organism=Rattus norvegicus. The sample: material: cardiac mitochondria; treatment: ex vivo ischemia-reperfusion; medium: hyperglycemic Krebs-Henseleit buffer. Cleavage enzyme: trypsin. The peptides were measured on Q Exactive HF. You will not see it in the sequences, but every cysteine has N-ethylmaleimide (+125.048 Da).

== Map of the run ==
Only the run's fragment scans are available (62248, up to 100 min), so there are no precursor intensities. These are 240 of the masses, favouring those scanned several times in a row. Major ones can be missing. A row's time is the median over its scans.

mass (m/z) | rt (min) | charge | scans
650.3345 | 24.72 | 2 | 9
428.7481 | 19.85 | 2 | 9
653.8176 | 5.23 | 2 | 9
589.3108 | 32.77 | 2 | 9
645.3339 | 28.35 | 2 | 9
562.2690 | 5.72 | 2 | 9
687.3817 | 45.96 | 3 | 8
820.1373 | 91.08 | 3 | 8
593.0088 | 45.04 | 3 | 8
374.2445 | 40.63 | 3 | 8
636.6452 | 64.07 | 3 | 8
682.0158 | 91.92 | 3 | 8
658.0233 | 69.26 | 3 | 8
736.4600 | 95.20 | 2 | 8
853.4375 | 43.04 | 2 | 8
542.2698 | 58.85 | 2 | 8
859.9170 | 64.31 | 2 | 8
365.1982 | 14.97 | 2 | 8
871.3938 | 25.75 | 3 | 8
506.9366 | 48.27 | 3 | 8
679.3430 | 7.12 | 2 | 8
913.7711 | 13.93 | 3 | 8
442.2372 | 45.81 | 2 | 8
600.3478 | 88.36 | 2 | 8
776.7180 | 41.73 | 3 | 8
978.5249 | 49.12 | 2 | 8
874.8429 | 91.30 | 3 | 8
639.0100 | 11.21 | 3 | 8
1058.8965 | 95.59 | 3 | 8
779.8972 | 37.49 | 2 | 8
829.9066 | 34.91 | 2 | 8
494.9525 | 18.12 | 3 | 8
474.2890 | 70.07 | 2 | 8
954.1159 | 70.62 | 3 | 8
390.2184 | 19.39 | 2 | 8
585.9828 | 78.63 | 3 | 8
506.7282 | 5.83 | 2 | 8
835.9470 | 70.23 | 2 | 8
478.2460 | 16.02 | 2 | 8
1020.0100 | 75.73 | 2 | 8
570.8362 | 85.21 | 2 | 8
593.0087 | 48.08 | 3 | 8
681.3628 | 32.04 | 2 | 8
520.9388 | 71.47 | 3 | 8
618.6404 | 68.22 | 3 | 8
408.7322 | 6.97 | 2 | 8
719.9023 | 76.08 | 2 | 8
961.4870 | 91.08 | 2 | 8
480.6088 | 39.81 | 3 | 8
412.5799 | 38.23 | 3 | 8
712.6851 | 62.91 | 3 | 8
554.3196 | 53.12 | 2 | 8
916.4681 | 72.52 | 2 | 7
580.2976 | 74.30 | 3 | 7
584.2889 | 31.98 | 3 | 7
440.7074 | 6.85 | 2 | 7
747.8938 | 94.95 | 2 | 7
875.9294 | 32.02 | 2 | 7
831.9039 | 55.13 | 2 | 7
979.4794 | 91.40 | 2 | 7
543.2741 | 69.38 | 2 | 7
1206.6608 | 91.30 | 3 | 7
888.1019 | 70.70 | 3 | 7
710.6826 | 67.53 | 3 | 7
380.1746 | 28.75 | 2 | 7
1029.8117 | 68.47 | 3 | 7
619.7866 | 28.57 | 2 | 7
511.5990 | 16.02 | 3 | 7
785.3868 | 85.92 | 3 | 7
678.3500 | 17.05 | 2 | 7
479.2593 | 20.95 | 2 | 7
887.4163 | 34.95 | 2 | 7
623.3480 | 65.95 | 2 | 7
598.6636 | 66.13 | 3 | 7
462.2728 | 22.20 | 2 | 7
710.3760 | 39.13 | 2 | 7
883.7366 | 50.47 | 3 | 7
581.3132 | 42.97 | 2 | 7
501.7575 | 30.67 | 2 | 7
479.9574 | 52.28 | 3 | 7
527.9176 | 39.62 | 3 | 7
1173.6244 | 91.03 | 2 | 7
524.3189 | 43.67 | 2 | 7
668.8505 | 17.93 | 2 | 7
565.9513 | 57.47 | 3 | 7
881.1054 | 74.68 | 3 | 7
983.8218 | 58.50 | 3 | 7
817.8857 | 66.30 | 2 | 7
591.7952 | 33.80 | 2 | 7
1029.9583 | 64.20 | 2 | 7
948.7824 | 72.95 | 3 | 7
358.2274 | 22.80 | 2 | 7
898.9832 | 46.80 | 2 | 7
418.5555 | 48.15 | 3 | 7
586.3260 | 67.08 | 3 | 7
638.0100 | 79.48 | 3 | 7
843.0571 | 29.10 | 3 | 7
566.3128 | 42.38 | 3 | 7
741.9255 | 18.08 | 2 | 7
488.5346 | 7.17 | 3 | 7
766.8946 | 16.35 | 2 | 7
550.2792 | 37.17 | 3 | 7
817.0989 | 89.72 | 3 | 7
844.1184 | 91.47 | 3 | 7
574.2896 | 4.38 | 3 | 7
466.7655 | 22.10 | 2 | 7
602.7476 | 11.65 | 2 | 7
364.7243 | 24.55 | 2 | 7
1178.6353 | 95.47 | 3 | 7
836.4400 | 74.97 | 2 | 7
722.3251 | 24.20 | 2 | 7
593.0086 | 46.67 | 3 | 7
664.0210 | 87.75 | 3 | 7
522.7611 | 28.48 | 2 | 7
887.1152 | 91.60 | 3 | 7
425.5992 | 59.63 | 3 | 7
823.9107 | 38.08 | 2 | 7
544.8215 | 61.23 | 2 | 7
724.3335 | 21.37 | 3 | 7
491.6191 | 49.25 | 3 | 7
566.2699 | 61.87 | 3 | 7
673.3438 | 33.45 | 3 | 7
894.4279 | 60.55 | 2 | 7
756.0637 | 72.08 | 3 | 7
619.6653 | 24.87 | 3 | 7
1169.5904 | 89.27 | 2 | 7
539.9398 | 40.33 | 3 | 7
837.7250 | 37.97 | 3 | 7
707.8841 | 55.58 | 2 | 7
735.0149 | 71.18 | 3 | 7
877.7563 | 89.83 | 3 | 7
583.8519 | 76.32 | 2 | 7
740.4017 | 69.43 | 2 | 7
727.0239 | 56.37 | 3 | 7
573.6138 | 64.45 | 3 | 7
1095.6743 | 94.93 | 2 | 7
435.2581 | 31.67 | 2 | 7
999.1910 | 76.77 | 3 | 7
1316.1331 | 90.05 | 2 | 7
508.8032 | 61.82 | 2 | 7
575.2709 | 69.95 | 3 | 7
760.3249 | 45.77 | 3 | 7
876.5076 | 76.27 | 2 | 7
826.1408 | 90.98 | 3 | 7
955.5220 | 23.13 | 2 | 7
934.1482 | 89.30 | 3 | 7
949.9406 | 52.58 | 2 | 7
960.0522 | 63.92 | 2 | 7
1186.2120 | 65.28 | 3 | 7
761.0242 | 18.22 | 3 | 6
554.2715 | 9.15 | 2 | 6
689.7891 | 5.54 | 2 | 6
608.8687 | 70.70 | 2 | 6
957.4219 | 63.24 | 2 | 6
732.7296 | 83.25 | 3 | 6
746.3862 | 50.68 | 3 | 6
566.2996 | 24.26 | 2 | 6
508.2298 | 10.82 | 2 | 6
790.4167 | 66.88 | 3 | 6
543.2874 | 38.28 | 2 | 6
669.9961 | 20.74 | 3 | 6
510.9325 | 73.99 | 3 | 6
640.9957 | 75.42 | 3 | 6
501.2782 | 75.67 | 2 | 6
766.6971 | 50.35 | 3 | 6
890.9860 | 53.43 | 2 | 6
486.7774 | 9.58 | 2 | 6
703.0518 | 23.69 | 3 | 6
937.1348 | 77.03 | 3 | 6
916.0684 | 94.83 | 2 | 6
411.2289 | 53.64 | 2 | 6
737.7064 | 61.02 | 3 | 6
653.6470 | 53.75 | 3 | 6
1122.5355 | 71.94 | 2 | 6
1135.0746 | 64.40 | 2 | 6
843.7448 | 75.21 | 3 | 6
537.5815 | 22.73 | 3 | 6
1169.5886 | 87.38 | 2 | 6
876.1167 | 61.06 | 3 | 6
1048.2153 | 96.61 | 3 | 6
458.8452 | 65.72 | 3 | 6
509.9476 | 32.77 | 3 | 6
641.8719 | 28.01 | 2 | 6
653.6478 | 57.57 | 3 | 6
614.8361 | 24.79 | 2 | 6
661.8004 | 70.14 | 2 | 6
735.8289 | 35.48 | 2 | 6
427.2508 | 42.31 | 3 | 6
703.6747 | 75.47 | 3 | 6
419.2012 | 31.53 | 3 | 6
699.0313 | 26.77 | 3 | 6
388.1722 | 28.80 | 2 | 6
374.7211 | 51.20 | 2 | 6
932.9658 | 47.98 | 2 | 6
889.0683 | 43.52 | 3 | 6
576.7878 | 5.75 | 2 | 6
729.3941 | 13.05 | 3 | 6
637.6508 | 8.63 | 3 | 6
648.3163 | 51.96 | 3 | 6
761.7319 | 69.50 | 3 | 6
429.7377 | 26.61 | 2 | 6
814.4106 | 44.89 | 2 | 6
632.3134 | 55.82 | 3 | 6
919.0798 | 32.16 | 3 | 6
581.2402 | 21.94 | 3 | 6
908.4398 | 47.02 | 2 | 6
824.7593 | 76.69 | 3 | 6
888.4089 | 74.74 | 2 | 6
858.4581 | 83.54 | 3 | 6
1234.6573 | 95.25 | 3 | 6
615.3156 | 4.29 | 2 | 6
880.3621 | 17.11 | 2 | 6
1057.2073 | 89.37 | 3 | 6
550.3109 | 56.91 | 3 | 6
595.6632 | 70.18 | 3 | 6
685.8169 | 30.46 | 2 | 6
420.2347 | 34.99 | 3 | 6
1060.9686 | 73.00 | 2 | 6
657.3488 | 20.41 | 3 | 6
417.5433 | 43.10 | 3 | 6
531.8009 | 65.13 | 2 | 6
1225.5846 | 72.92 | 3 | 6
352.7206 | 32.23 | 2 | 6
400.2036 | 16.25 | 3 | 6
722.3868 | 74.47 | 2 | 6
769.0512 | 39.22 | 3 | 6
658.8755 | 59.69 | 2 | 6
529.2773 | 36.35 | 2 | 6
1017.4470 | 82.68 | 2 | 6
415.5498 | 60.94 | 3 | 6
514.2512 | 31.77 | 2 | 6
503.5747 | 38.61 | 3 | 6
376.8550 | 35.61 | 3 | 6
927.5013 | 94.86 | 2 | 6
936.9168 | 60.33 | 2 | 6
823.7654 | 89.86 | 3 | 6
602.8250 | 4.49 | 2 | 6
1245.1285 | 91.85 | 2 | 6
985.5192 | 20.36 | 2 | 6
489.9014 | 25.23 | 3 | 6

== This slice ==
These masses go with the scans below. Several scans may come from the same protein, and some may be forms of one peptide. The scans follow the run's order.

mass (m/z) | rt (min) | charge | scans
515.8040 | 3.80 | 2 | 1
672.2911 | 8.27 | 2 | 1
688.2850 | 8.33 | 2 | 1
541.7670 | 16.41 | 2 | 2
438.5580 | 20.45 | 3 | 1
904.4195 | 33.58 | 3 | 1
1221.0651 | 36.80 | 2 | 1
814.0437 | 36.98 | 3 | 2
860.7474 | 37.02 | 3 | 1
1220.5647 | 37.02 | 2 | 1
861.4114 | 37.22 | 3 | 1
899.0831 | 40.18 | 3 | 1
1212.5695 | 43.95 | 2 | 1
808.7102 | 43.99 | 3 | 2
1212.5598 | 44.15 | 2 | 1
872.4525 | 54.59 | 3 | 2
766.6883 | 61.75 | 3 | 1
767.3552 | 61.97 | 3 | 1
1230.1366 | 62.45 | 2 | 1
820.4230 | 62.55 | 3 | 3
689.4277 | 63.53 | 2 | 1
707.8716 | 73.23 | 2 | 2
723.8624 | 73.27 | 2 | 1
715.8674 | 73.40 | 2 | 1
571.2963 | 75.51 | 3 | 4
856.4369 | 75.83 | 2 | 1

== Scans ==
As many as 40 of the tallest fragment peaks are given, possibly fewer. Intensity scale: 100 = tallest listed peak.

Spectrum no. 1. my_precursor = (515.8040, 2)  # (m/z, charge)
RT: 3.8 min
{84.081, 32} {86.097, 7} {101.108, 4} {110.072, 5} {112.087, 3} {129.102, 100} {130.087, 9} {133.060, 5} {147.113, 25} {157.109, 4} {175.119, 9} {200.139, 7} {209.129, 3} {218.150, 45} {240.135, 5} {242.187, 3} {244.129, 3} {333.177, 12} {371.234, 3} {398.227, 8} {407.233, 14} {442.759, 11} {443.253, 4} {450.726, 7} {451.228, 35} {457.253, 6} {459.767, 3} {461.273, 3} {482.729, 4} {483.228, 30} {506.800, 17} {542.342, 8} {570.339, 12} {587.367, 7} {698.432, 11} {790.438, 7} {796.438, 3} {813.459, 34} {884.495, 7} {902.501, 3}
Peptide: RGATAIKDAK (prob. 99%)
From: Phosphoglycerate mutase 2 (Pgam2, P16290)
Marked peaks: 147.11 -> y1, 218.15 -> y2, 333.18 -> y3, 461.27 -> y4, 457.25 -> b5, 570.34 -> b6, 698.43 -> b7, 813.46 -> b8, 407.23 -> b8^2, 884.50 -> b9, 129.10 -> y1-H2O, 130.09 -> y1-NH3, 200.14 -> y2-H2O, 796.44 -> b8-NH3, 398.23 -> b8-H2O^2, 542.34 -> a6, 506.80 -> precursor-H2O^2, 242.19 -> int(IK), 244.13 -> int(KD), 84.08 -> immonium K-NH3, 86.10 -> immonium L/I, 101.11 -> immonium K, 112.09 -> immonium R-NH3

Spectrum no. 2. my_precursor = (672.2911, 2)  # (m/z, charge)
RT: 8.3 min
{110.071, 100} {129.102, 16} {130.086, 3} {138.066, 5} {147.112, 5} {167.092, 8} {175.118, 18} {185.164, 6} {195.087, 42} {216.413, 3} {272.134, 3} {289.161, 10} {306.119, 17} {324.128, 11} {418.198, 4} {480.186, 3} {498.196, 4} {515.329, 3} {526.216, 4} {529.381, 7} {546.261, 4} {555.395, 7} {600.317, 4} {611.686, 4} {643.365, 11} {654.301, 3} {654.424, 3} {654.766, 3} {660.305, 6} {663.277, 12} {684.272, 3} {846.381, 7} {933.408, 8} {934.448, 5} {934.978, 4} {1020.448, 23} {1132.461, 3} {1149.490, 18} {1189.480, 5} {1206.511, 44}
Peptide: HGESSWNQENR (prob. 99%)
From: Phosphoglycerate mutase 2 (Pgam2, P16290)
Marked peaks: 175.12 -> y1, 289.16 -> y2, 546.26 -> y4, 660.31 -> y5, 846.38 -> y6, 933.41 -> y7, 1020.45 -> y8, 1149.49 -> y9, 1206.51 -> y10, 195.09 -> b2, 324.13 -> b3, 498.20 -> b5, 684.27 -> b6, 272.13 -> y2-NH3, 1132.46 -> y9-NH3, 1189.48 -> y10-NH3, 306.12 -> b3-H2O, 480.19 -> b5-H2O, 167.09 -> a2, 663.28 -> precursor-H2O^2, 110.07 -> immonium H

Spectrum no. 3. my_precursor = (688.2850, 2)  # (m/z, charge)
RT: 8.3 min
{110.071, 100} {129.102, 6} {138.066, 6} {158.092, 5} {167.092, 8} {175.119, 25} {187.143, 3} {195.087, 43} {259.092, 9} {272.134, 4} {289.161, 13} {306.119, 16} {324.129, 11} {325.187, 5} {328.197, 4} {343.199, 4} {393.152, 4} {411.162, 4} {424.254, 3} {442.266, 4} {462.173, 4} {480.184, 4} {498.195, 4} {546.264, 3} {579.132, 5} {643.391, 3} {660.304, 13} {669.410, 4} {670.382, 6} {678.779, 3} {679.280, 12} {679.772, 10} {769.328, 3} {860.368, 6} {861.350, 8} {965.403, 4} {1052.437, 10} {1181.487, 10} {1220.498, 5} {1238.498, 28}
Against scan 2, this peptide measures about 31.99 Da heavier. Shared peaks include that scan's b2, b3, b5, y1, y2, y4 and y5. Shifted by that mass: scan 2's y7 to 965.40, y8 to 1052.44, y9 to 1181.49, y10 to 1238.50.
Peptide: HGESSW(+31.99)NQENR (prob. 90%)
From: Phosphoglycerate mutase 2 (Pgam2, P16290)
Marked peaks: 175.12 -> y1, 289.16 -> y2, 546.26 -> y4, 660.30 -> y5, 965.40 -> y7, 1052.44 -> y8, 1181.49 -> y9, 1238.50 -> y10, 195.09 -> b2, 324.13 -> b3, 411.16 -> b4, 498.20 -> b5, 158.09 -> y1-NH3, 272.13 -> y2-NH3, 860.37 -> y6-H2O, 861.35 -> y6-NH3, 1220.50 -> y10-H2O, 306.12 -> b3-H2O, 393.15 -> b4-H2O, 480.18 -> b5-H2O, 167.09 -> a2, 679.28 -> precursor-H2O^2, 679.77 -> precursor-NH3^2, 110.07 -> immonium H

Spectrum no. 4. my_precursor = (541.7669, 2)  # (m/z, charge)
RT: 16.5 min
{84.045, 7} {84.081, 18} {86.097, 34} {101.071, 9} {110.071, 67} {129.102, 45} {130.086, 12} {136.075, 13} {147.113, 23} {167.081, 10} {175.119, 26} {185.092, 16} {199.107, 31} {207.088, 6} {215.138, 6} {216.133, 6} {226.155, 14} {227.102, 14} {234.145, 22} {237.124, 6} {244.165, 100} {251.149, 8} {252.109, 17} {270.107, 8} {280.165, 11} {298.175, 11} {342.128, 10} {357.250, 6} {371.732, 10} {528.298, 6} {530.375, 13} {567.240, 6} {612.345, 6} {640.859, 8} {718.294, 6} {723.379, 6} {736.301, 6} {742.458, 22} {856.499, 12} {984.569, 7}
Peptide: HNYYASISK (prob. 99%)
From: Phosphoglycerate mutase 2 (Pgam2, P16290)
Marked peaks: 147.11 -> y1, 234.15 -> y2, 252.11 -> b2, 736.30 -> b6, 129.10 -> y1-H2O, 130.09 -> y1-NH3, 216.13 -> y2-H2O, 718.29 -> b6-H2O, 84.08 -> immonium K-NH3, 86.10 -> immonium L/I, 110.07 -> immonium H, 136.08 -> immonium Y

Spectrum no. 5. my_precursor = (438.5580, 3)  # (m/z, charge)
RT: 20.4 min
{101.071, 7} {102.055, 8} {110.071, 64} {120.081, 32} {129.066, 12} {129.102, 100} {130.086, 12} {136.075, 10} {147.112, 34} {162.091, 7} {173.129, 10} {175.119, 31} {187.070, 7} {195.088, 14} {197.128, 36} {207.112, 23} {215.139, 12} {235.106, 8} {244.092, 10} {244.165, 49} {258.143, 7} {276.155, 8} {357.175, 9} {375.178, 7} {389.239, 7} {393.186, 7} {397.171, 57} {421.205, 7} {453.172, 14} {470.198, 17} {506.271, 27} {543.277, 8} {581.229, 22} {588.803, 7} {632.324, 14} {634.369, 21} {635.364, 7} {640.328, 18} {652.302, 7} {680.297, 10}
Peptide: HGEEQVKIW(+31.99)R (prob. 90%)
From: Phosphoglycerate mutase 2 (Pgam2, P16290)
Marked peaks: 175.12 -> y1, 393.19 -> y2, 506.27 -> y3, 634.37 -> y4, 588.80 -> y9^2, 195.09 -> b2, 453.17 -> b4, 581.23 -> b5, 680.30 -> b6, 375.18 -> y2-H2O, 652.30 -> a6, 357.18 -> int(EQV), 101.07 -> immonium Q, 102.06 -> immonium E, 110.07 -> immonium H

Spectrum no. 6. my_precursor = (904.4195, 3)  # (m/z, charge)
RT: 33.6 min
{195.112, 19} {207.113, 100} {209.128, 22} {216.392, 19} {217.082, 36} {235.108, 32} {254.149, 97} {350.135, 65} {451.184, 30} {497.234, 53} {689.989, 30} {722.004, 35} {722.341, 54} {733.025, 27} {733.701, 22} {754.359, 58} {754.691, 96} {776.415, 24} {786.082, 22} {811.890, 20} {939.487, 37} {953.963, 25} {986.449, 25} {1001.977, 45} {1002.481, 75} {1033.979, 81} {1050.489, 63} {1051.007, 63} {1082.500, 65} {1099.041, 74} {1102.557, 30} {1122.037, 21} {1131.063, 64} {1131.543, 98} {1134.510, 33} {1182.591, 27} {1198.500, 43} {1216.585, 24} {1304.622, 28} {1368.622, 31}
Peptide: SFDTPPPPM(+15.99)DEKHNYYASISKDR (prob. 90%)
From: Phosphoglycerate mutase 2 (Pgam2, P16290)
Marked peaks: 776.42 -> y7, 939.49 -> y8, 1102.56 -> y9, 1216.59 -> y10, 1033.98 -> y17^2, 1082.50 -> y18^2, 235.11 -> b2, 350.14 -> b3, 451.18 -> b4, 1001.98 -> y17-CH4SO^2, 1122.04 -> y19-H2O^2, 207.11 -> a2, 1002.48 -> y17-CH4SO^2+i

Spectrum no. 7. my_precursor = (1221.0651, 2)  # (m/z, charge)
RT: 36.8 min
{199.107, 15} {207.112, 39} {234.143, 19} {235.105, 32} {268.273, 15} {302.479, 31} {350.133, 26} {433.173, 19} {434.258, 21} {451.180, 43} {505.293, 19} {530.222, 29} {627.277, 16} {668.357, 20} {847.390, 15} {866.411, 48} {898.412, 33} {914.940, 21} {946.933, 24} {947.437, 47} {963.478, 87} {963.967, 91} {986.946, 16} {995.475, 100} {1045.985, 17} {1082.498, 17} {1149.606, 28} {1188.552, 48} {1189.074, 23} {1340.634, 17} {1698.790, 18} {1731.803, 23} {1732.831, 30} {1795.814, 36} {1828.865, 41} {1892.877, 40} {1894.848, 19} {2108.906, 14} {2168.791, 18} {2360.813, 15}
Peptide: SFDTPPPPM(+15.99)DEKHNYYASISK as its M+1 isotope (prob. 98%)
From: Phosphoglycerate mutase 2 (Pgam2, P16290)
Marked peaks: 234.14 -> y2, 434.26 -> y4, 505.29 -> y5, 668.36 -> y6, 1698.79 -> y14, 1795.81 -> y15, 898.41 -> y15^2, 1892.88 -> y16, 946.93 -> y16^2, 995.48 -> y17^2, 1045.99 -> y18^2, 235.11 -> b2, 350.13 -> b3, 451.18 -> b4, 866.41 -> y15-CH4SO^2, 1828.87 -> y16-CH4SO, 914.94 -> y16-CH4SO^2, 986.95 -> y17-NH3^2, 433.17 -> b4-H2O, 530.22 -> b5-H2O, 627.28 -> b6-H2O, 207.11 -> a2, 1188.55 -> precursor-CH4SO^2, 199.11 -> int(TP), 947.44 -> y16^2+i

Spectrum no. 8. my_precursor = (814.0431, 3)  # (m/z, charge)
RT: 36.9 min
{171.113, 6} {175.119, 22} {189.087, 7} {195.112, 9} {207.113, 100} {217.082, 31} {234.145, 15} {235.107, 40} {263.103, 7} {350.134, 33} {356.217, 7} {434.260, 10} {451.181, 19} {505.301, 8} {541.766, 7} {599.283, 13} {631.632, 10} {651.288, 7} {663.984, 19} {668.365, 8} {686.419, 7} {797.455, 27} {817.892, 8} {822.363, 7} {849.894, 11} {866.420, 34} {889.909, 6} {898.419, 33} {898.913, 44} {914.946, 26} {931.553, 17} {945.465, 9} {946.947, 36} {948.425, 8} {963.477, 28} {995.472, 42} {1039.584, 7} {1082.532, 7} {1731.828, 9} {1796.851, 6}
Against scan 6, the neutral mass is about 271.13 Da lighter. The peaks in common include scan 6's b2, b3 and b4. Shifted by that mass, divided by the ion's charge: that scan's y8 to 668.37 (y6 here), y10 to 945.47 (y8 here), y17^2 to 898.42 (y15^2 here), y18^2 to 946.95 (y16^2 here).
Peptide: SFDTPPPPM(+15.99)DEKHNYYASISK (prob. 99%)
From: Phosphoglycerate mutase 2 (Pgam2, P16290)
Marked peaks: 234.15 -> y2, 434.26 -> y4, 505.30 -> y5, 668.37 -> y6, 945.47 -> y8, 1082.53 -> y9, 541.77 -> y9^2, 849.89 -> y14^2, 898.42 -> y15^2, 946.95 -> y16^2, 995.47 -> y17^2, 235.11 -> b2, 350.13 -> b3, 451.18 -> b4, 817.89 -> y14-CH4SO^2, 1731.83 -> y15-CH4SO, 866.42 -> y15-CH4SO^2, 889.91 -> y15-NH3^2, 914.95 -> y16-CH4SO^2, 963.48 -> y17-CH4SO^2, 207.11 -> a2, 189.09 -> int(DT-CO), 195.11 -> int(PP), 217.08 -> int(DT), 263.10 -> int(FD), 898.91 -> y15^2+i

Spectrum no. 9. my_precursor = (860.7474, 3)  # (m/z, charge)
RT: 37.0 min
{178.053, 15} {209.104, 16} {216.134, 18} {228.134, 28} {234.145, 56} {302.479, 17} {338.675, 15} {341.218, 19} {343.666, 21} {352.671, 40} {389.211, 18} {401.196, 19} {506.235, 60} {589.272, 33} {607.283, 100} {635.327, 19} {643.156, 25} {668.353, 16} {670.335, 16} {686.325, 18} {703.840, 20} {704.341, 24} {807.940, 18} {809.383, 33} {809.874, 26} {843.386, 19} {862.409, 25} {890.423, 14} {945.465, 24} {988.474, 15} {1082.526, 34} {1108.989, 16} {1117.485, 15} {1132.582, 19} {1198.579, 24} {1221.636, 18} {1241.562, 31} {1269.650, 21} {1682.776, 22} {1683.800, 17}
Compared with scan 8, this peptide measures about 140.11 Da heavier. Shared peaks include that scan's y2, y8 and y9.
Peptide: RSFDTPPPPMDEKHNYYASISK (prob. 99%)
From: Phosphoglycerate mutase 2 (Pgam2, P16290)
Marked peaks: 234.15 -> y2, 945.47 -> y8, 1082.53 -> y9, 670.34 -> y11^2, 1682.78 -> y14, 890.42 -> y15^2, 506.24 -> b4, 607.28 -> b5, 704.34 -> b6, 352.67 -> b6^2, 401.20 -> b7^2, 1241.56 -> b11, 216.13 -> y2-H2O, 589.27 -> b5-H2O, 686.33 -> b6-H2O, 343.67 -> b6-H2O^2, 809.38 -> b14-H2O^2, 809.87 -> b14-NH3^2, 1108.99 -> b19-NH3^2

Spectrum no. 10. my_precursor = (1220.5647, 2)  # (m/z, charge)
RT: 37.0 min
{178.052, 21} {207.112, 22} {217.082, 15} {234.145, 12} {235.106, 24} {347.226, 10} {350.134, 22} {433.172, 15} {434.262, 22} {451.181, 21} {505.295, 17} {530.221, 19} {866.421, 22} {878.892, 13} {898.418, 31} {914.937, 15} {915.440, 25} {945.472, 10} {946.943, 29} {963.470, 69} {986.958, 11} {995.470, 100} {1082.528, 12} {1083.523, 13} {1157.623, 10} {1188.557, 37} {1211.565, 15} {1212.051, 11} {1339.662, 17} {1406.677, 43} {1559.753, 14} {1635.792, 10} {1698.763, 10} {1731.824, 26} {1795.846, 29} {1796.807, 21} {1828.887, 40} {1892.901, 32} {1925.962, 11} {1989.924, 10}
The same neutral mass as scan 8, at another charge and at about the same time. Recurring here: scan 8's y2, y4, y5, y8, y9, y15^2, y16^2 and y17^2.
Peptide: SFDTPPPPM(+15.99)DEKHNYYASISK (prob. 99%)
From: Phosphoglycerate mutase 2 (Pgam2, P16290)
Marked peaks: 234.15 -> y2, 347.23 -> y3, 434.26 -> y4, 505.30 -> y5, 945.47 -> y8, 1082.53 -> y9, 1339.66 -> y11, 1698.76 -> y14, 1795.85 -> y15, 898.42 -> y15^2, 1892.90 -> y16, 946.94 -> y16^2, 1989.92 -> y17, 995.47 -> y17^2, 235.11 -> b2, 350.13 -> b3, 451.18 -> b4, 1731.82 -> y15-CH4SO, 866.42 -> y15-CH4SO^2, 1828.89 -> y16-CH4SO, 963.47 -> y17-CH4SO^2, 986.96 -> y17-NH3^2, 433.17 -> b4-H2O, 530.22 -> b5-H2O, 207.11 -> a2, 1188.56 -> precursor-CH4SO^2, 1211.57 -> precursor-H2O^2, 1212.05 -> precursor-NH3^2, 217.08 -> int(DT), 1083.52 -> y9+i

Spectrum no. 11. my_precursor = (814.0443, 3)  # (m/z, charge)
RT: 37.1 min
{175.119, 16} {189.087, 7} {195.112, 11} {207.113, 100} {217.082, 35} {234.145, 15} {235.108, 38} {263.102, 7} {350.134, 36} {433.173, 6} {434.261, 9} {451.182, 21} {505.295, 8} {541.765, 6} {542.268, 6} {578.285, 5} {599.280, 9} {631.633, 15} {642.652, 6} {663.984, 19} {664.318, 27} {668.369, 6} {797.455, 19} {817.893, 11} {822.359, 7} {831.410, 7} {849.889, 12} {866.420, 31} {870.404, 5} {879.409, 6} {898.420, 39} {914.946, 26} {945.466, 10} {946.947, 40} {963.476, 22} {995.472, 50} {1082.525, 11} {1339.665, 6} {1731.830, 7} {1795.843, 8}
The same precursor as scan 8 and at about the same time. Shared peaks include scan 8's y5, y8, y9, y9^2, y14^2, y15^2, y16^2 and y17^2.
Peptide: SFDTPPPPM(+15.99)DEKHNYYASISK (prob. 99%)
From: Phosphoglycerate mutase 2 (Pgam2, P16290)
Marked peaks: 234.15 -> y2, 434.26 -> y4, 505.30 -> y5, 945.47 -> y8, 1082.53 -> y9, 541.77 -> y9^2, 1339.67 -> y11, 849.89 -> y14^2, 1795.84 -> y15, 898.42 -> y15^2, 946.95 -> y16^2, 995.47 -> y17^2, 235.11 -> b2, 350.13 -> b3, 451.18 -> b4, 817.89 -> y14-CH4SO^2, 1731.83 -> y15-CH4SO, 866.42 -> y15-CH4SO^2, 914.95 -> y16-CH4SO^2, 963.48 -> y17-CH4SO^2, 433.17 -> b4-H2O, 207.11 -> a2, 189.09 -> int(DT-CO), 195.11 -> int(PP), 217.08 -> int(DT), 263.10 -> int(FD), 542.27 -> y9^2+i

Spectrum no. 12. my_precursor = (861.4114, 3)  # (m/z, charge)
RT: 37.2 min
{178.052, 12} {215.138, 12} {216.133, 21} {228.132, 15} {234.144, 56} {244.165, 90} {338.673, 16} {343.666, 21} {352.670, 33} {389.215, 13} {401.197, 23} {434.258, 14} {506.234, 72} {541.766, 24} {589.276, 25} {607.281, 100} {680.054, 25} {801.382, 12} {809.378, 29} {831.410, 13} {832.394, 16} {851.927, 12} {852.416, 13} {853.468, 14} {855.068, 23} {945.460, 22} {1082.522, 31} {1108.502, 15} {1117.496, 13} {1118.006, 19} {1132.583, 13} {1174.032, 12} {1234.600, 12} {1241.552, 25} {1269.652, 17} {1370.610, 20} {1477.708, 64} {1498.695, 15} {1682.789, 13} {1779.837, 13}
Peptide: RSFDTPPPPMDEKHNYYASISK as its M+2 isotope (prob. 99%)
From: Phosphoglycerate mutase 2 (Pgam2, P16290)
Marked peaks: 234.14 -> y2, 434.26 -> y4, 831.41 -> y7, 945.46 -> y8, 1082.52 -> y9, 541.77 -> y9^2, 1682.79 -> y14, 1779.84 -> y15, 506.23 -> b4, 607.28 -> b5, 352.67 -> b6^2, 801.38 -> b7, 401.20 -> b7^2, 1241.55 -> b11, 1370.61 -> b12, 1498.70 -> b13, 1117.50 -> b19^2, 1174.03 -> b20^2, 216.13 -> y2-H2O, 589.28 -> b5-H2O, 343.67 -> b6-H2O^2, 809.38 -> b14-H2O^2, 1108.50 -> b19-H2O^2, 855.07 -> precursor-NH3^3, 389.22 -> int(PPPP), 1118.01 -> b19^2+i

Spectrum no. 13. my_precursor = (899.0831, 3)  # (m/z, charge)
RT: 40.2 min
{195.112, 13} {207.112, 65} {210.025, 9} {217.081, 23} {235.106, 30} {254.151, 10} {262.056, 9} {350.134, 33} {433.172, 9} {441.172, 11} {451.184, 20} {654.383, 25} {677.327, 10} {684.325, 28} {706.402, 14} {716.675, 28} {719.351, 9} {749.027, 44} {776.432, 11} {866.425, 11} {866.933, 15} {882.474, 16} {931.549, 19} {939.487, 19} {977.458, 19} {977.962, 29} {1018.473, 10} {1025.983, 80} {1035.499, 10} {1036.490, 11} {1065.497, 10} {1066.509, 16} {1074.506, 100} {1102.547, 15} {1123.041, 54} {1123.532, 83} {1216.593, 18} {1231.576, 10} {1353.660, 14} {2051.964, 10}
Against scan 6, this peptide measures about 16.01 Da lighter. Recurring here: that scan's b2, b3, b4, y7, y8, y9 and y10. Moved by the same mass, divided by the ion's charge: scan 6's y17^2 to 1025.98, y18^2 to 1074.51.
Peptide: SFDTPPPPMDEKHNYYASISKDR (prob. 99%)
From: Phosphoglycerate mutase 2 (Pgam2, P16290)
Marked peaks: 776.43 -> y7, 939.49 -> y8, 1102.55 -> y9, 1216.59 -> y10, 1353.66 -> y11, 677.33 -> y11^2, 977.46 -> y16^2, 1025.98 -> y17^2, 1074.51 -> y18^2, 1123.04 -> y19^2, 235.11 -> b2, 350.13 -> b3, 451.18 -> b4, 1065.50 -> y18-H2O^2, 433.17 -> b4-H2O, 207.11 -> a2, 195.11 -> int(PP), 217.08 -> int(DT), 977.96 -> y16^2+i

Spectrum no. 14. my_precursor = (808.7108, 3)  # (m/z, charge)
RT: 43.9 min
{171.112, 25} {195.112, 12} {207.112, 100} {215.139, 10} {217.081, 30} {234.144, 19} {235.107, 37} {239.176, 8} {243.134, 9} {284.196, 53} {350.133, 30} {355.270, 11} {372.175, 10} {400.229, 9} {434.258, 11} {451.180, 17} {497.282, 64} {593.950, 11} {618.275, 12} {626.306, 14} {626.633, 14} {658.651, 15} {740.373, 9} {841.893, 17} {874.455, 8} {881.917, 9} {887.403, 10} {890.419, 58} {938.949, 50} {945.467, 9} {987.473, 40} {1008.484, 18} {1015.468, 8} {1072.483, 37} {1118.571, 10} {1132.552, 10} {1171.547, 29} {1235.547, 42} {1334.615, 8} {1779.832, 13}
Against scan 8, the neutral mass is about 16.00 Da lighter. The peaks in common include that scan's b2, b3, b4, y2, y4 and y8. Shifted by that mass, divided by the ion's charge: that scan's y14^2 to 841.89, y15^2 to 890.42, y16^2 to 938.95, y17^2 to 987.47.
Peptide: SFDTPPPPMDEKHNYYASISK (prob. 90%)
From: Phosphoglycerate mutase 2 (Pgam2, P16290)
Marked peaks: 234.14 -> y2, 434.26 -> y4, 945.47 -> y8, 841.89 -> y14^2, 1779.83 -> y15, 890.42 -> y15^2, 938.95 -> y16^2, 987.47 -> y17^2, 235.11 -> b2, 350.13 -> b3, 451.18 -> b4, 207.11 -> a2, 195.11 -> int(PP), 217.08 -> int(DT)
Another precursor seems to contribute: VALVYGQM(+15.99)NEPPGAR, charge 2, m/z 809.41; its peaks: 171.11 -> b2, 284.20 -> b3, 400.23 -> y4, 497.28 -> y5, 887.40 -> y8, 1072.48 -> y10, 1235.55 -> y11, 1334.62 -> y12

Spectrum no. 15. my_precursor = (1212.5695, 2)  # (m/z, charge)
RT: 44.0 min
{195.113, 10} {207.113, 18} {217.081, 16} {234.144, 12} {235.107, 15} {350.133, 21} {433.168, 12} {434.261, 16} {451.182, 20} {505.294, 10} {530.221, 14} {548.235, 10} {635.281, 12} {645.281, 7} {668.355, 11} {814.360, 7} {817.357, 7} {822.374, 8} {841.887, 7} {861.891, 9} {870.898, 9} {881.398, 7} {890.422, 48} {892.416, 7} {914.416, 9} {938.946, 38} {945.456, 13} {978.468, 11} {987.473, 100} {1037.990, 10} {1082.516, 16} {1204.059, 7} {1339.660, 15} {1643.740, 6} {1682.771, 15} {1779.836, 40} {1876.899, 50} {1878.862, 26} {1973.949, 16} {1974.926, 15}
Same neutral mass as scan 14, in a different charge state and at about the same time. The peaks in common include that scan's y2, y4, y8, y14^2, y15, y15^2, y16^2 and y17^2.
Peptide: SFDTPPPPMDEKHNYYASISK (prob. 90%)
From: Phosphoglycerate mutase 2 (Pgam2, P16290)
Marked peaks: 234.14 -> y2, 434.26 -> y4, 505.29 -> y5, 668.36 -> y6, 945.46 -> y8, 1082.52 -> y9, 1339.66 -> y11, 1682.77 -> y14, 841.89 -> y14^2, 1779.84 -> y15, 890.42 -> y15^2, 1876.90 -> y16, 938.95 -> y16^2, 1973.95 -> y17, 987.47 -> y17^2, 1037.99 -> y18^2, 235.11 -> b2, 350.13 -> b3, 451.18 -> b4, 548.24 -> b5, 645.28 -> b6, 978.47 -> y17-H2O^2, 433.17 -> b4-H2O, 530.22 -> b5-H2O, 207.11 -> a2, 1204.06 -> precursor-NH3^2, 195.11 -> int(PP), 217.08 -> int(DT), 635.28 -> int(PPPPMD)

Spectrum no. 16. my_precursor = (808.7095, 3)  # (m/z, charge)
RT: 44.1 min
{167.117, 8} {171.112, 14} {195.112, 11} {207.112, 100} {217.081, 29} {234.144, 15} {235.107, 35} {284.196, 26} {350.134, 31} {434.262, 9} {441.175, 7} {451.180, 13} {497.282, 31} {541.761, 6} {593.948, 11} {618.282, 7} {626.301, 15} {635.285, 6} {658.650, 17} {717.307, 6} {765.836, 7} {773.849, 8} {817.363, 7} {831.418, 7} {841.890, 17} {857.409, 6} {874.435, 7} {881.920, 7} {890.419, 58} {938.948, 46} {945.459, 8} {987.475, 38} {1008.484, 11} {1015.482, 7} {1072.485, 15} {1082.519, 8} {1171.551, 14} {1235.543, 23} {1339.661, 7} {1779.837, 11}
Same precursor as scan 14 and at about the same time. The peaks in common include scan 14's y2, y4, y8, y14^2, y15, y15^2, y16^2 and y17^2.
Peptide: SFDTPPPPMDEKHNYYASISK (prob. 99%)
From: Phosphoglycerate mutase 2 (Pgam2, P16290)
Marked peaks: 234.14 -> y2, 434.26 -> y4, 831.42 -> y7, 945.46 -> y8, 1082.52 -> y9, 541.76 -> y9^2, 1339.66 -> y11, 841.89 -> y14^2, 1779.84 -> y15, 890.42 -> y15^2, 938.95 -> y16^2, 987.48 -> y17^2, 235.11 -> b2, 350.13 -> b3, 451.18 -> b4, 881.92 -> y15-NH3^2, 207.11 -> a2, 167.12 -> int(PP-CO), 195.11 -> int(PP), 217.08 -> int(DT), 441.18 -> int(NYY), 635.29 -> int(PPPPMD)
Another precursor seems to contribute: VALVYGQM(+15.99)NEPPGAR, charge 2, m/z 809.41; its peaks: 171.11 -> b2, 284.20 -> b3, 497.28 -> y5, 1072.49 -> y10, 1235.54 -> y11

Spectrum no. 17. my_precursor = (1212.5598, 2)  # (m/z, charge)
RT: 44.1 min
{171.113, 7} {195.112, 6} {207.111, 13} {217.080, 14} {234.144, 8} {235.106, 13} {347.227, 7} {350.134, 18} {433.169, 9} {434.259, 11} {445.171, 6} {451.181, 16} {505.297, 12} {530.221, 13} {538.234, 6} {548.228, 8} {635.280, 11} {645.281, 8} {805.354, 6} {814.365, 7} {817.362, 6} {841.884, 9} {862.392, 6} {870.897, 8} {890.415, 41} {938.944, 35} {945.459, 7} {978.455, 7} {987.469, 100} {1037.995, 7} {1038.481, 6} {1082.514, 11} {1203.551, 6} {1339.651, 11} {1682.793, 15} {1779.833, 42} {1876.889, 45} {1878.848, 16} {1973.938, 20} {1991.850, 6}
The same neutral mass as scan 16, at another charge and at about the same time. Shared peaks include scan 16's y8, y9, y11, y14^2, y15, y15^2, y16^2 and y17^2.
Peptide: SFDTPPPPMDEKHNYYASISK (prob. 99%)
From: Phosphoglycerate mutase 2 (Pgam2, P16290)
Marked peaks: 234.14 -> y2, 347.23 -> y3, 434.26 -> y4, 505.30 -> y5, 945.46 -> y8, 1082.51 -> y9, 1339.65 -> y11, 1682.79 -> y14, 841.88 -> y14^2, 1779.83 -> y15, 890.42 -> y15^2, 1876.89 -> y16, 938.94 -> y16^2, 1973.94 -> y17, 987.47 -> y17^2, 1038.00 -> y18^2, 235.11 -> b2, 350.13 -> b3, 451.18 -> b4, 548.23 -> b5, 645.28 -> b6, 978.46 -> y17-H2O^2, 433.17 -> b4-H2O, 530.22 -> b5-H2O, 207.11 -> a2, 1203.55 -> precursor-H2O^2, 195.11 -> int(PP), 217.08 -> int(DT), 538.23 -> int(PPPMD), 635.28 -> int(PPPPMD)

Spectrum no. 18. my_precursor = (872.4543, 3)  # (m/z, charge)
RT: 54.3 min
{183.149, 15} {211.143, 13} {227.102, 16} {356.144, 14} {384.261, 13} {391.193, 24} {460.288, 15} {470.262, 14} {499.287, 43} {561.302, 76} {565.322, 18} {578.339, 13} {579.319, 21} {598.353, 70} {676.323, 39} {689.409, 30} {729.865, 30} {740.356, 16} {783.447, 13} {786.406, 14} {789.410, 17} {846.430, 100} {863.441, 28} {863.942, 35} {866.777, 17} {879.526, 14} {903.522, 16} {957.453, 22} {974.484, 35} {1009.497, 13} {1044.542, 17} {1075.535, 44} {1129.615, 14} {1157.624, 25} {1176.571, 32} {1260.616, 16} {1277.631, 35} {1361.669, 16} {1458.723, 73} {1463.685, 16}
Peptide: RYAGLKPEELPTCESLKDTIAR (prob. 90%)
From: Phosphoglycerate mutase 2 (Pgam2, P16290)
Marked peaks: 460.29 -> y4, 903.52 -> y8, 1260.62 -> y10, 1361.67 -> y11, 1458.72 -> y12, 729.87 -> y12^2, 786.41 -> y13^2, 689.41 -> b6, 1044.54 -> b9, 1157.62 -> b10, 579.32 -> b10^2, 866.78 -> precursor-NH3^3, 356.14 -> int(PEE)

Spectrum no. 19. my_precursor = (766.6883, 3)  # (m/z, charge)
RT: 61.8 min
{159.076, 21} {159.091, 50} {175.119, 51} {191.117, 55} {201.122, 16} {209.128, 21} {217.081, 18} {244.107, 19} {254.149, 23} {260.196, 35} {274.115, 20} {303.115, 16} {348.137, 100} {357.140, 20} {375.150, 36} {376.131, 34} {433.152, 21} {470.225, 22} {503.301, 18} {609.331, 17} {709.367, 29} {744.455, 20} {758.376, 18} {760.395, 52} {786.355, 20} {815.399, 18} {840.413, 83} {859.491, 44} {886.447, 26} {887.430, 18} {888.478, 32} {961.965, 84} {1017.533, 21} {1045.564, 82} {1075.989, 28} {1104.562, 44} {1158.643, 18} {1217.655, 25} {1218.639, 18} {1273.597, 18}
Peptide: FCGWFDAELSEKGAEEAKR (prob. 99%)
From: Phosphoglycerate mutase 2 (Pgam2, P16290)
Marked peaks: 175.12 -> y1, 503.30 -> y4, 760.40 -> y7, 888.48 -> y8, 1017.53 -> y9, 1104.56 -> y10, 1217.66 -> y11, 609.33 -> y11^2, 709.37 -> y13^2, 840.41 -> y15^2, 961.97 -> y17^2, 1075.99 -> y18^2, 376.13 -> b2, 433.15 -> b3, 758.38 -> y14-NH3^2, 348.14 -> a2, 201.12 -> int(LS), 217.08 -> int(SE), 244.11 -> int(GW), 159.09 -> immonium W
Another precursor seems to contribute: SADTLWDIQKDLK, charge 2, m/z 766.90; its peaks: 159.08 -> b2, 260.20 -> y2, 375.15 -> b4, 859.49 -> y7, 1045.56 -> y8, 1158.64 -> y9, 1273.60 -> b11

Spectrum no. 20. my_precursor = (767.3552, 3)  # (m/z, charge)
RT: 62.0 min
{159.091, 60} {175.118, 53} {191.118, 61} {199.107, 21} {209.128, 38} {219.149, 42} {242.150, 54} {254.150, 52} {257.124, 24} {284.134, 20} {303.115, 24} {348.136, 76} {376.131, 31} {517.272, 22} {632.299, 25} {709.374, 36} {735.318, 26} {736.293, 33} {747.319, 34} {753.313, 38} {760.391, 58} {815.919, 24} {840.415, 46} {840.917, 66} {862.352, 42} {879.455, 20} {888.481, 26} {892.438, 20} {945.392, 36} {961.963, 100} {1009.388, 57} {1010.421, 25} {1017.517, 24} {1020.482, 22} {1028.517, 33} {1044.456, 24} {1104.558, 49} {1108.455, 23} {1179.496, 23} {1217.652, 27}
Peptide: FCGWFDAELSEKGAEEAKR as its M+2 isotope (prob. 99%)
From: Phosphoglycerate mutase 2 (Pgam2, P16290)
Marked peaks: 175.12 -> y1, 760.39 -> y7, 888.48 -> y8, 1017.52 -> y9, 1104.56 -> y10, 1217.65 -> y11, 709.37 -> y13^2, 840.42 -> y15^2, 961.96 -> y17^2, 376.13 -> b2, 348.14 -> a2, 159.09 -> immonium W, 840.92 -> y15^2+i

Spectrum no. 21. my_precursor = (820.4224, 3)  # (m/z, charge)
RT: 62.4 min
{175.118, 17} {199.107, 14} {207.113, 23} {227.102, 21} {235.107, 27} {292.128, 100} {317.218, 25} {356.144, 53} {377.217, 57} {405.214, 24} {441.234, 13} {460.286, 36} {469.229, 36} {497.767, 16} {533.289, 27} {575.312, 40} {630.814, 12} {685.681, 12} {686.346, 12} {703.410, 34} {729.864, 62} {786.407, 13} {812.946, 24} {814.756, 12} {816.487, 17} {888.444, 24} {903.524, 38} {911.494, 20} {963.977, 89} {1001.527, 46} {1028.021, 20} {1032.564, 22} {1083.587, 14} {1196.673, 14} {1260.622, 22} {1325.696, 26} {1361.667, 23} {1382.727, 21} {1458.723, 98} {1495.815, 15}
Against scan 18, this peptide measures about 156.10 Da lighter. Recurring here: scan 18's y4, y8, y10, y11, y12, y12^2 and y13^2. Shifted by that mass: that scan's b9 to 888.44 (b8 here), b10 to 1001.53 (b9 here).
Peptide: YAGLKPEELPTCESLKDTIAR (prob. 99%)
From: Phosphoglycerate mutase 2 (Pgam2, P16290)
Marked peaks: 175.12 -> y1, 460.29 -> y4, 575.31 -> y5, 703.41 -> y6, 816.49 -> y7, 903.52 -> y8, 1032.56 -> y9, 1260.62 -> y10, 630.81 -> y10^2, 1361.67 -> y11, 1458.72 -> y12, 729.86 -> y12^2, 786.41 -> y13^2, 963.98 -> y16^2, 1028.02 -> y17^2, 235.11 -> b2, 292.13 -> b3, 405.21 -> b4, 888.44 -> b8, 1001.53 -> b9, 207.11 -> a2, 377.22 -> a4, 199.11 -> int(PT), 227.10 -> int(PE), 356.14 -> int(PEE), 441.23 -> int(ELPT), 469.23 -> int(PEEL)

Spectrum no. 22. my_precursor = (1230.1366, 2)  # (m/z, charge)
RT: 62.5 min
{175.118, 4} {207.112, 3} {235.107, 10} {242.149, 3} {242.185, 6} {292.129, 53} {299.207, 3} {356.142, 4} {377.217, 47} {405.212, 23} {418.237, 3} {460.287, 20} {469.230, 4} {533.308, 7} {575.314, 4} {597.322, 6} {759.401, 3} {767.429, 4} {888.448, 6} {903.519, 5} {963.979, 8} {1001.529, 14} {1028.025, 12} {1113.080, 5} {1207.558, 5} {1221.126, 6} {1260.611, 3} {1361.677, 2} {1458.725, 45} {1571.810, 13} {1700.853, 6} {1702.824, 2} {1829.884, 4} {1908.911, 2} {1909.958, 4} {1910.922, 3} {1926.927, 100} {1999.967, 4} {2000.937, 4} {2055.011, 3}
Same neutral mass as scan 21, in a different charge state and at about the same time. Recurring here: that scan's y4, y5, y8, y10, y11, y12, y16^2 and y17^2.
Peptide: YAGLKPEELPTCESLKDTIAR (prob. 90%)
From: Phosphoglycerate mutase 2 (Pgam2, P16290)
Marked peaks: 175.12 -> y1, 460.29 -> y4, 575.31 -> y5, 903.52 -> y8, 1260.61 -> y10, 1361.68 -> y11, 1458.73 -> y12, 1571.81 -> y13, 1700.85 -> y14, 1829.88 -> y15, 1926.93 -> y16, 963.98 -> y16^2, 1028.03 -> y17^2, 1113.08 -> y19^2, 235.11 -> b2, 292.13 -> b3, 405.21 -> b4, 533.31 -> b5, 759.40 -> b7, 888.45 -> b8, 1001.53 -> b9, 1999.97 -> b17, 207.11 -> a2, 377.22 -> a4, 1221.13 -> precursor-H2O^2, 242.15 -> int(AGL), 242.19 -> int(LK), 299.21 -> int(GLK), 469.23 -> int(PEEL)

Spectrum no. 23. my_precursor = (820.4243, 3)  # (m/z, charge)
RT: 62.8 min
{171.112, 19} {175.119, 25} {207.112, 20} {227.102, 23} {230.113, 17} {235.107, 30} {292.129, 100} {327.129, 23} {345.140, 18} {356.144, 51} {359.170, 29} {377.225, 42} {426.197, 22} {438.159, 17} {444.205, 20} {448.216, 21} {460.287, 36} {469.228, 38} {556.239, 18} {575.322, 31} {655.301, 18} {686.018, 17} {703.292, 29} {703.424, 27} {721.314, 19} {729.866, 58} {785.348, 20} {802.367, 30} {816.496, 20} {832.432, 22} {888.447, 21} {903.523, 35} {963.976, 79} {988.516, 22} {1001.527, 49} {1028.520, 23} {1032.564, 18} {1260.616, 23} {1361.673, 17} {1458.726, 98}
The same precursor as scan 21 and at about the same time. Recurring here: that scan's y7, y8, y9, y10, y11, y12, y12^2 and y16^2.
Peptide: YAGLKPEELPTCESLKDTIAR (prob. 99%)
From: Phosphoglycerate mutase 2 (Pgam2, P16290)
Marked peaks: 175.12 -> y1, 460.29 -> y4, 816.50 -> y7, 903.52 -> y8, 1032.56 -> y9, 1260.62 -> y10, 1361.67 -> y11, 1458.73 -> y12, 729.87 -> y12^2, 963.98 -> y16^2, 235.11 -> b2, 292.13 -> b3, 888.45 -> b8, 1001.53 -> b9, 207.11 -> a2, 171.11 -> int(GL), 227.10 -> int(PE), 356.14 -> int(PEE), 469.23 -> int(PEEL)

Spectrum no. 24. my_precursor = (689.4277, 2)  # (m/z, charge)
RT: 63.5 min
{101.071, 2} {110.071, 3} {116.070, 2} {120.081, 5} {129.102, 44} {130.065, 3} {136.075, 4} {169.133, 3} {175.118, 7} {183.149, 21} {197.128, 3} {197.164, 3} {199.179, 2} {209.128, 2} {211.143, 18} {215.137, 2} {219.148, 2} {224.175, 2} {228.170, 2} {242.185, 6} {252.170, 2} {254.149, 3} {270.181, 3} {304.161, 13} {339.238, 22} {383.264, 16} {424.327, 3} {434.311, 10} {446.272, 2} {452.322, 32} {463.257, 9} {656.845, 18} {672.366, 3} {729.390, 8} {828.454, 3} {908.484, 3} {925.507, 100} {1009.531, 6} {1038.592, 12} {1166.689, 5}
Peptide: no confident match

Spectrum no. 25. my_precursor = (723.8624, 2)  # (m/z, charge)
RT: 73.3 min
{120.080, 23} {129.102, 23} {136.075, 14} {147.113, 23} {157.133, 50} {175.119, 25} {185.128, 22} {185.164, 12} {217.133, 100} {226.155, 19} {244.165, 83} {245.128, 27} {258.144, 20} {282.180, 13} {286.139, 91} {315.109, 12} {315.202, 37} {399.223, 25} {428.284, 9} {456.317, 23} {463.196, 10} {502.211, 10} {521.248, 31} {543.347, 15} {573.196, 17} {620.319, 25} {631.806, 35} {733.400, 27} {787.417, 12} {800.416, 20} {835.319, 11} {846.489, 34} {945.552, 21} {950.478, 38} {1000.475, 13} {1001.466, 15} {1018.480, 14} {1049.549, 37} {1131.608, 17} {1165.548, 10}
Peptide: ALPFW(+31.99)NEEIAPK (prob. 90%)
From: Phosphoglycerate mutase 2 (Pgam2, P16290)
Marked peaks: 147.11 -> y1, 244.17 -> y2, 315.20 -> y3, 428.28 -> y4, 800.42 -> y7, 1018.48 -> y8, 1165.55 -> y9, 631.81 -> y10^2, 185.13 -> b2, 282.18 -> b3, 129.10 -> y1-H2O, 226.16 -> y2-H2O, 1000.48 -> y8-H2O, 157.13 -> a2, 463.20 -> int(PFW(+31.99)), 835.32 -> int(PFW(+31.99)NEE), 120.08 -> immonium F

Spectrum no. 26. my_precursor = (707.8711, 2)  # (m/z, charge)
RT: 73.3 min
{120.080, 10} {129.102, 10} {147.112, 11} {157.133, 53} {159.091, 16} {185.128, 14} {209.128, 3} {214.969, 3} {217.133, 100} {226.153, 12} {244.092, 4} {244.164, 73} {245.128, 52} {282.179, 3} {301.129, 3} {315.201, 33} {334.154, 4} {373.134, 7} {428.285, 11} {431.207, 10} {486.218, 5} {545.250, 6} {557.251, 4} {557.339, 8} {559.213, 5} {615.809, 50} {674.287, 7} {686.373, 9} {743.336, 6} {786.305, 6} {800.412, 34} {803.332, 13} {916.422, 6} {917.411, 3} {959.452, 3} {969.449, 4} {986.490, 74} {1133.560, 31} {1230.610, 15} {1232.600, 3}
Against scan 25, the neutral mass is about 31.98 Da lighter. The peaks in common include scan 25's b2, b3, y1, y2, y3, y4 and y7. Moved by the same mass, divided by the ion's charge: that scan's y8 to 986.49, y9 to 1133.56, y10^2 to 615.81.
Peptide: ALPFWNEEIAPK (prob. 99%)
From: Phosphoglycerate mutase 2 (Pgam2, P16290)
Marked peaks: 147.11 -> y1, 244.16 -> y2, 315.20 -> y3, 428.29 -> y4, 686.37 -> y6, 800.41 -> y7, 986.49 -> y8, 1133.56 -> y9, 1230.61 -> y10, 615.81 -> y10^2, 185.13 -> b2, 282.18 -> b3, 129.10 -> y1-H2O, 226.15 -> y2-H2O, 969.45 -> b8-H2O, 157.13 -> a2, 217.13 -> int(PF-CO), 244.09 -> int(NE), 245.13 -> int(PF), 301.13 -> int(WN), 334.15 -> int(FW), 373.13 -> int(NEE), 431.21 -> int(PFW), 486.22 -> int(NEEI), 545.25 -> int(PFWN), 559.21 -> int(WNEE), 674.29 -> int(PFWNE), 803.33 -> int(PFWNEE), 120.08 -> immonium F, 159.09 -> immonium W

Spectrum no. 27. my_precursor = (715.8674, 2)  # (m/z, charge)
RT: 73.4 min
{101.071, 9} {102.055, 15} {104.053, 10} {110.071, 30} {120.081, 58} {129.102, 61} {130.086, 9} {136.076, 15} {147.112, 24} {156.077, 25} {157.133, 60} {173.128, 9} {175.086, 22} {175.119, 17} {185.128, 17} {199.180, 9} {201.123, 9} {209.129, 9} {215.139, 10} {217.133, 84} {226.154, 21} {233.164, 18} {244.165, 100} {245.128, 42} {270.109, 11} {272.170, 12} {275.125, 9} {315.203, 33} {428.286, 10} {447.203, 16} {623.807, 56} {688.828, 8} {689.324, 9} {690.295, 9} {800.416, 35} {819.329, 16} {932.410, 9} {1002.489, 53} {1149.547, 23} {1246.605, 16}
Against scan 26, the neutral mass is about 15.99 Da heavier. Recurring here: that scan's b2, y1, y2, y3, y4 and y7. Moved by the same mass, divided by the ion's charge: scan 26's y8 to 1002.49, y9 to 1149.55, y10 to 1246.61, y10^2 to 623.81.
Peptide: ALPFW(+15.99)NEEIAPK (prob. 90%)
From: Phosphoglycerate mutase 2 (Pgam2, P16290)
Marked peaks: 147.11 -> y1, 244.17 -> y2, 315.20 -> y3, 428.29 -> y4, 800.42 -> y7, 1002.49 -> y8, 1149.55 -> y9, 1246.61 -> y10, 623.81 -> y10^2, 185.13 -> b2, 129.10 -> y1-H2O, 130.09 -> y1-NH3, 226.15 -> y2-H2O, 157.13 -> a2, 217.13 -> int(PF-CO), 245.13 -> int(PF), 447.20 -> int(PFW(+15.99)), 819.33 -> int(PFW(+15.99)NEE), 102.06 -> immonium E, 120.08 -> immonium F

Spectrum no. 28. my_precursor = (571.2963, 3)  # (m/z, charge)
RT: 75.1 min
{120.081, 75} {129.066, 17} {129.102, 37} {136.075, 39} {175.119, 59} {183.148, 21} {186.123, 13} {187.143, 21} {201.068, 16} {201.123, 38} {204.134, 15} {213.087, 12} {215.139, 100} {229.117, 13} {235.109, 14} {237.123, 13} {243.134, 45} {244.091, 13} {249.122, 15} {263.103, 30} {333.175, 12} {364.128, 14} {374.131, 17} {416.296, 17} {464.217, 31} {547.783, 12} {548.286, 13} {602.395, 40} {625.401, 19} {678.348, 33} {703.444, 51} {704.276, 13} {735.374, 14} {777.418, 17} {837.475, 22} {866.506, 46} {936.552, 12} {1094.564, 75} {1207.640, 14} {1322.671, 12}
Peptide: IEFDICYTSVLKR (prob. 99%)
From: Phosphoglycerate mutase 2 (Pgam2, P16290)
Marked peaks: 175.12 -> y1, 416.30 -> y3, 602.40 -> y5, 703.44 -> y6, 866.51 -> y7, 1094.56 -> y8, 547.78 -> y8^2, 1207.64 -> y9, 1322.67 -> y10, 735.37 -> y11^2, 243.13 -> b2, 215.14 -> a2, 201.12 -> int(DI-CO), 229.12 -> int(DI), 235.11 -> int(FD-CO), 263.10 -> int(FD), 120.08 -> immonium F, 136.08 -> immonium Y, 548.29 -> y8^2+i

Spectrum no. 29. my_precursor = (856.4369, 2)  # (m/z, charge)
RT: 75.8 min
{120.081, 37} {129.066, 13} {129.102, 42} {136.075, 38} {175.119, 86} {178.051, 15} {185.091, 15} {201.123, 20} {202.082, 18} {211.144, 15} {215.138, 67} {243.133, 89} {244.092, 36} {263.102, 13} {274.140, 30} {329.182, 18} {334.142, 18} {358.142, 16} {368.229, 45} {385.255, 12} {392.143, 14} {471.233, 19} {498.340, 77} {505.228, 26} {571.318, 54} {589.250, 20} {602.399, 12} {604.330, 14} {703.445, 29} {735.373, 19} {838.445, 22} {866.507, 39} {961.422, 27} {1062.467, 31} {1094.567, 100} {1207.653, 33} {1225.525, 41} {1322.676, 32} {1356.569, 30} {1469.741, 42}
The same neutral mass as scan 28, in a different charge state. The peaks in common include scan 28's y1, y5, y6, y7, y8, y9, y10 and y11^2.
Peptide: IEFDICYTSVLKR (prob. 99%)
From: Phosphoglycerate mutase 2 (Pgam2, P16290)
Marked peaks: 175.12 -> y1, 602.40 -> y5, 703.45 -> y6, 866.51 -> y7, 1094.57 -> y8, 1207.65 -> y9, 604.33 -> y9^2, 1322.68 -> y10, 1469.74 -> y11, 735.37 -> y11^2, 243.13 -> b2, 505.23 -> b4, 498.34 -> y4-NH3, 215.14 -> a2, 263.10 -> int(FD), 392.14 -> int(EFD), 120.08 -> immonium F, 136.08 -> immonium Y

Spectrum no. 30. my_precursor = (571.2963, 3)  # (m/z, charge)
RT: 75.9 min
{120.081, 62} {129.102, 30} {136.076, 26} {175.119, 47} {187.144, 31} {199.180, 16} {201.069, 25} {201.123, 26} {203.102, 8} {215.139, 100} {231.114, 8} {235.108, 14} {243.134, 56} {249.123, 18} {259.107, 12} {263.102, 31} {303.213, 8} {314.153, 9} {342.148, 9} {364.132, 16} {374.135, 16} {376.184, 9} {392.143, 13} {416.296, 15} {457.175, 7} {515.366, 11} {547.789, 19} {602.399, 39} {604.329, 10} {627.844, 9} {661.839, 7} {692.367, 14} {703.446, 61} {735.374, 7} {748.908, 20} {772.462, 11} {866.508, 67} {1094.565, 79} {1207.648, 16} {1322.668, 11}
Same precursor as scan 28. The peaks in common include that scan's y5, y6, y7, y8, y8^2, y9, y10 and y11^2.
Peptide: IEFDICYTSVLKR (prob. 99%)
From: Phosphoglycerate mutase 2 (Pgam2, P16290)
Marked peaks: 175.12 -> y1, 303.21 -> y2, 416.30 -> y3, 515.37 -> y4, 602.40 -> y5, 703.45 -> y6, 866.51 -> y7, 1094.57 -> y8, 547.79 -> y8^2, 1207.65 -> y9, 604.33 -> y9^2, 1322.67 -> y10, 661.84 -> y10^2, 735.37 -> y11^2, 243.13 -> b2, 215.14 -> a2, 235.11 -> int(FD-CO), 263.10 -> int(FD), 314.15 -> int(IC-CO), 342.15 -> int(IC), 374.14 -> int(EFD-H2O), 376.18 -> int(FDI), 392.14 -> int(EFD), 457.18 -> int(DIC), 120.08 -> immonium F, 136.08 -> immonium Y

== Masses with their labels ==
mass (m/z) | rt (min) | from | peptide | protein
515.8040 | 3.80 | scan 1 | RGATAIKDAK | Pgam2
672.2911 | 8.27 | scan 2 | HGESSWNQENR | Pgam2
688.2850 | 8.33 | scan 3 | HGESSW(+31.99)NQENR | Pgam2
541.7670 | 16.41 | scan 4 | HNYYASISK | Pgam2
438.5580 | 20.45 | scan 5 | HGEEQVKIW(+31.99)R | Pgam2
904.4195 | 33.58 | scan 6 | SFDTPPPPM(+15.99)DEKHNYYASISKDR | Pgam2
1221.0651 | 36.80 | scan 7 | SFDTPPPPM(+15.99)DEKHNYYASISK as its M+1 isotope | Pgam2
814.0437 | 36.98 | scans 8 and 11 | SFDTPPPPM(+15.99)DEKHNYYASISK | Pgam2
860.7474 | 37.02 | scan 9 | RSFDTPPPPMDEKHNYYASISK | Pgam2
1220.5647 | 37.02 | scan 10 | SFDTPPPPM(+15.99)DEKHNYYASISK | Pgam2
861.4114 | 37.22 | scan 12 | RSFDTPPPPMDEKHNYYASISK as its M+2 isotope | Pgam2
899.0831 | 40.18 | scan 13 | SFDTPPPPMDEKHNYYASISKDR | Pgam2
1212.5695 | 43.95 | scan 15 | SFDTPPPPMDEKHNYYASISK | Pgam2
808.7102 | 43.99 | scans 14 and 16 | SFDTPPPPMDEKHNYYASISK | Pgam2
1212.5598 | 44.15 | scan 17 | SFDTPPPPMDEKHNYYASISK | Pgam2
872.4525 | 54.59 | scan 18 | RYAGLKPEELPTCESLKDTIAR | Pgam2
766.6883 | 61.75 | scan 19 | FCGWFDAELSEKGAEEAKR | Pgam2
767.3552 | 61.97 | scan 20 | FCGWFDAELSEKGAEEAKR as its M+2 isotope | Pgam2
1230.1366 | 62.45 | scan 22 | YAGLKPEELPTCESLKDTIAR | Pgam2
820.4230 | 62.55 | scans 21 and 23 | YAGLKPEELPTCESLKDTIAR | Pgam2
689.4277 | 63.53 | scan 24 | unknown | -
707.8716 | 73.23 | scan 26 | ALPFWNEEIAPK | Pgam2
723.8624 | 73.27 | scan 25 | ALPFW(+31.99)NEEIAPK | Pgam2
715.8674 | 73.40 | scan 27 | ALPFW(+15.99)NEEIAPK | Pgam2
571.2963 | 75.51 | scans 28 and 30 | IEFDICYTSVLKR | Pgam2
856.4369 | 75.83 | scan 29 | IEFDICYTSVLKR | Pgam2

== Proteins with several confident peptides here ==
- Scans 1, 2, 3, 4, 5, 6, 7, 8, 9, 10, 11, 12, 13, 14, 15, 16, 17, 18, 19, 20, 21, 22, 23, 25, 26, 27, 28, 29 and 30: 12 peptides of Phosphoglycerate mutase 2 (Pgam2, P16290). These scans cover residues 11-62 and 107-174 of its 253 residues.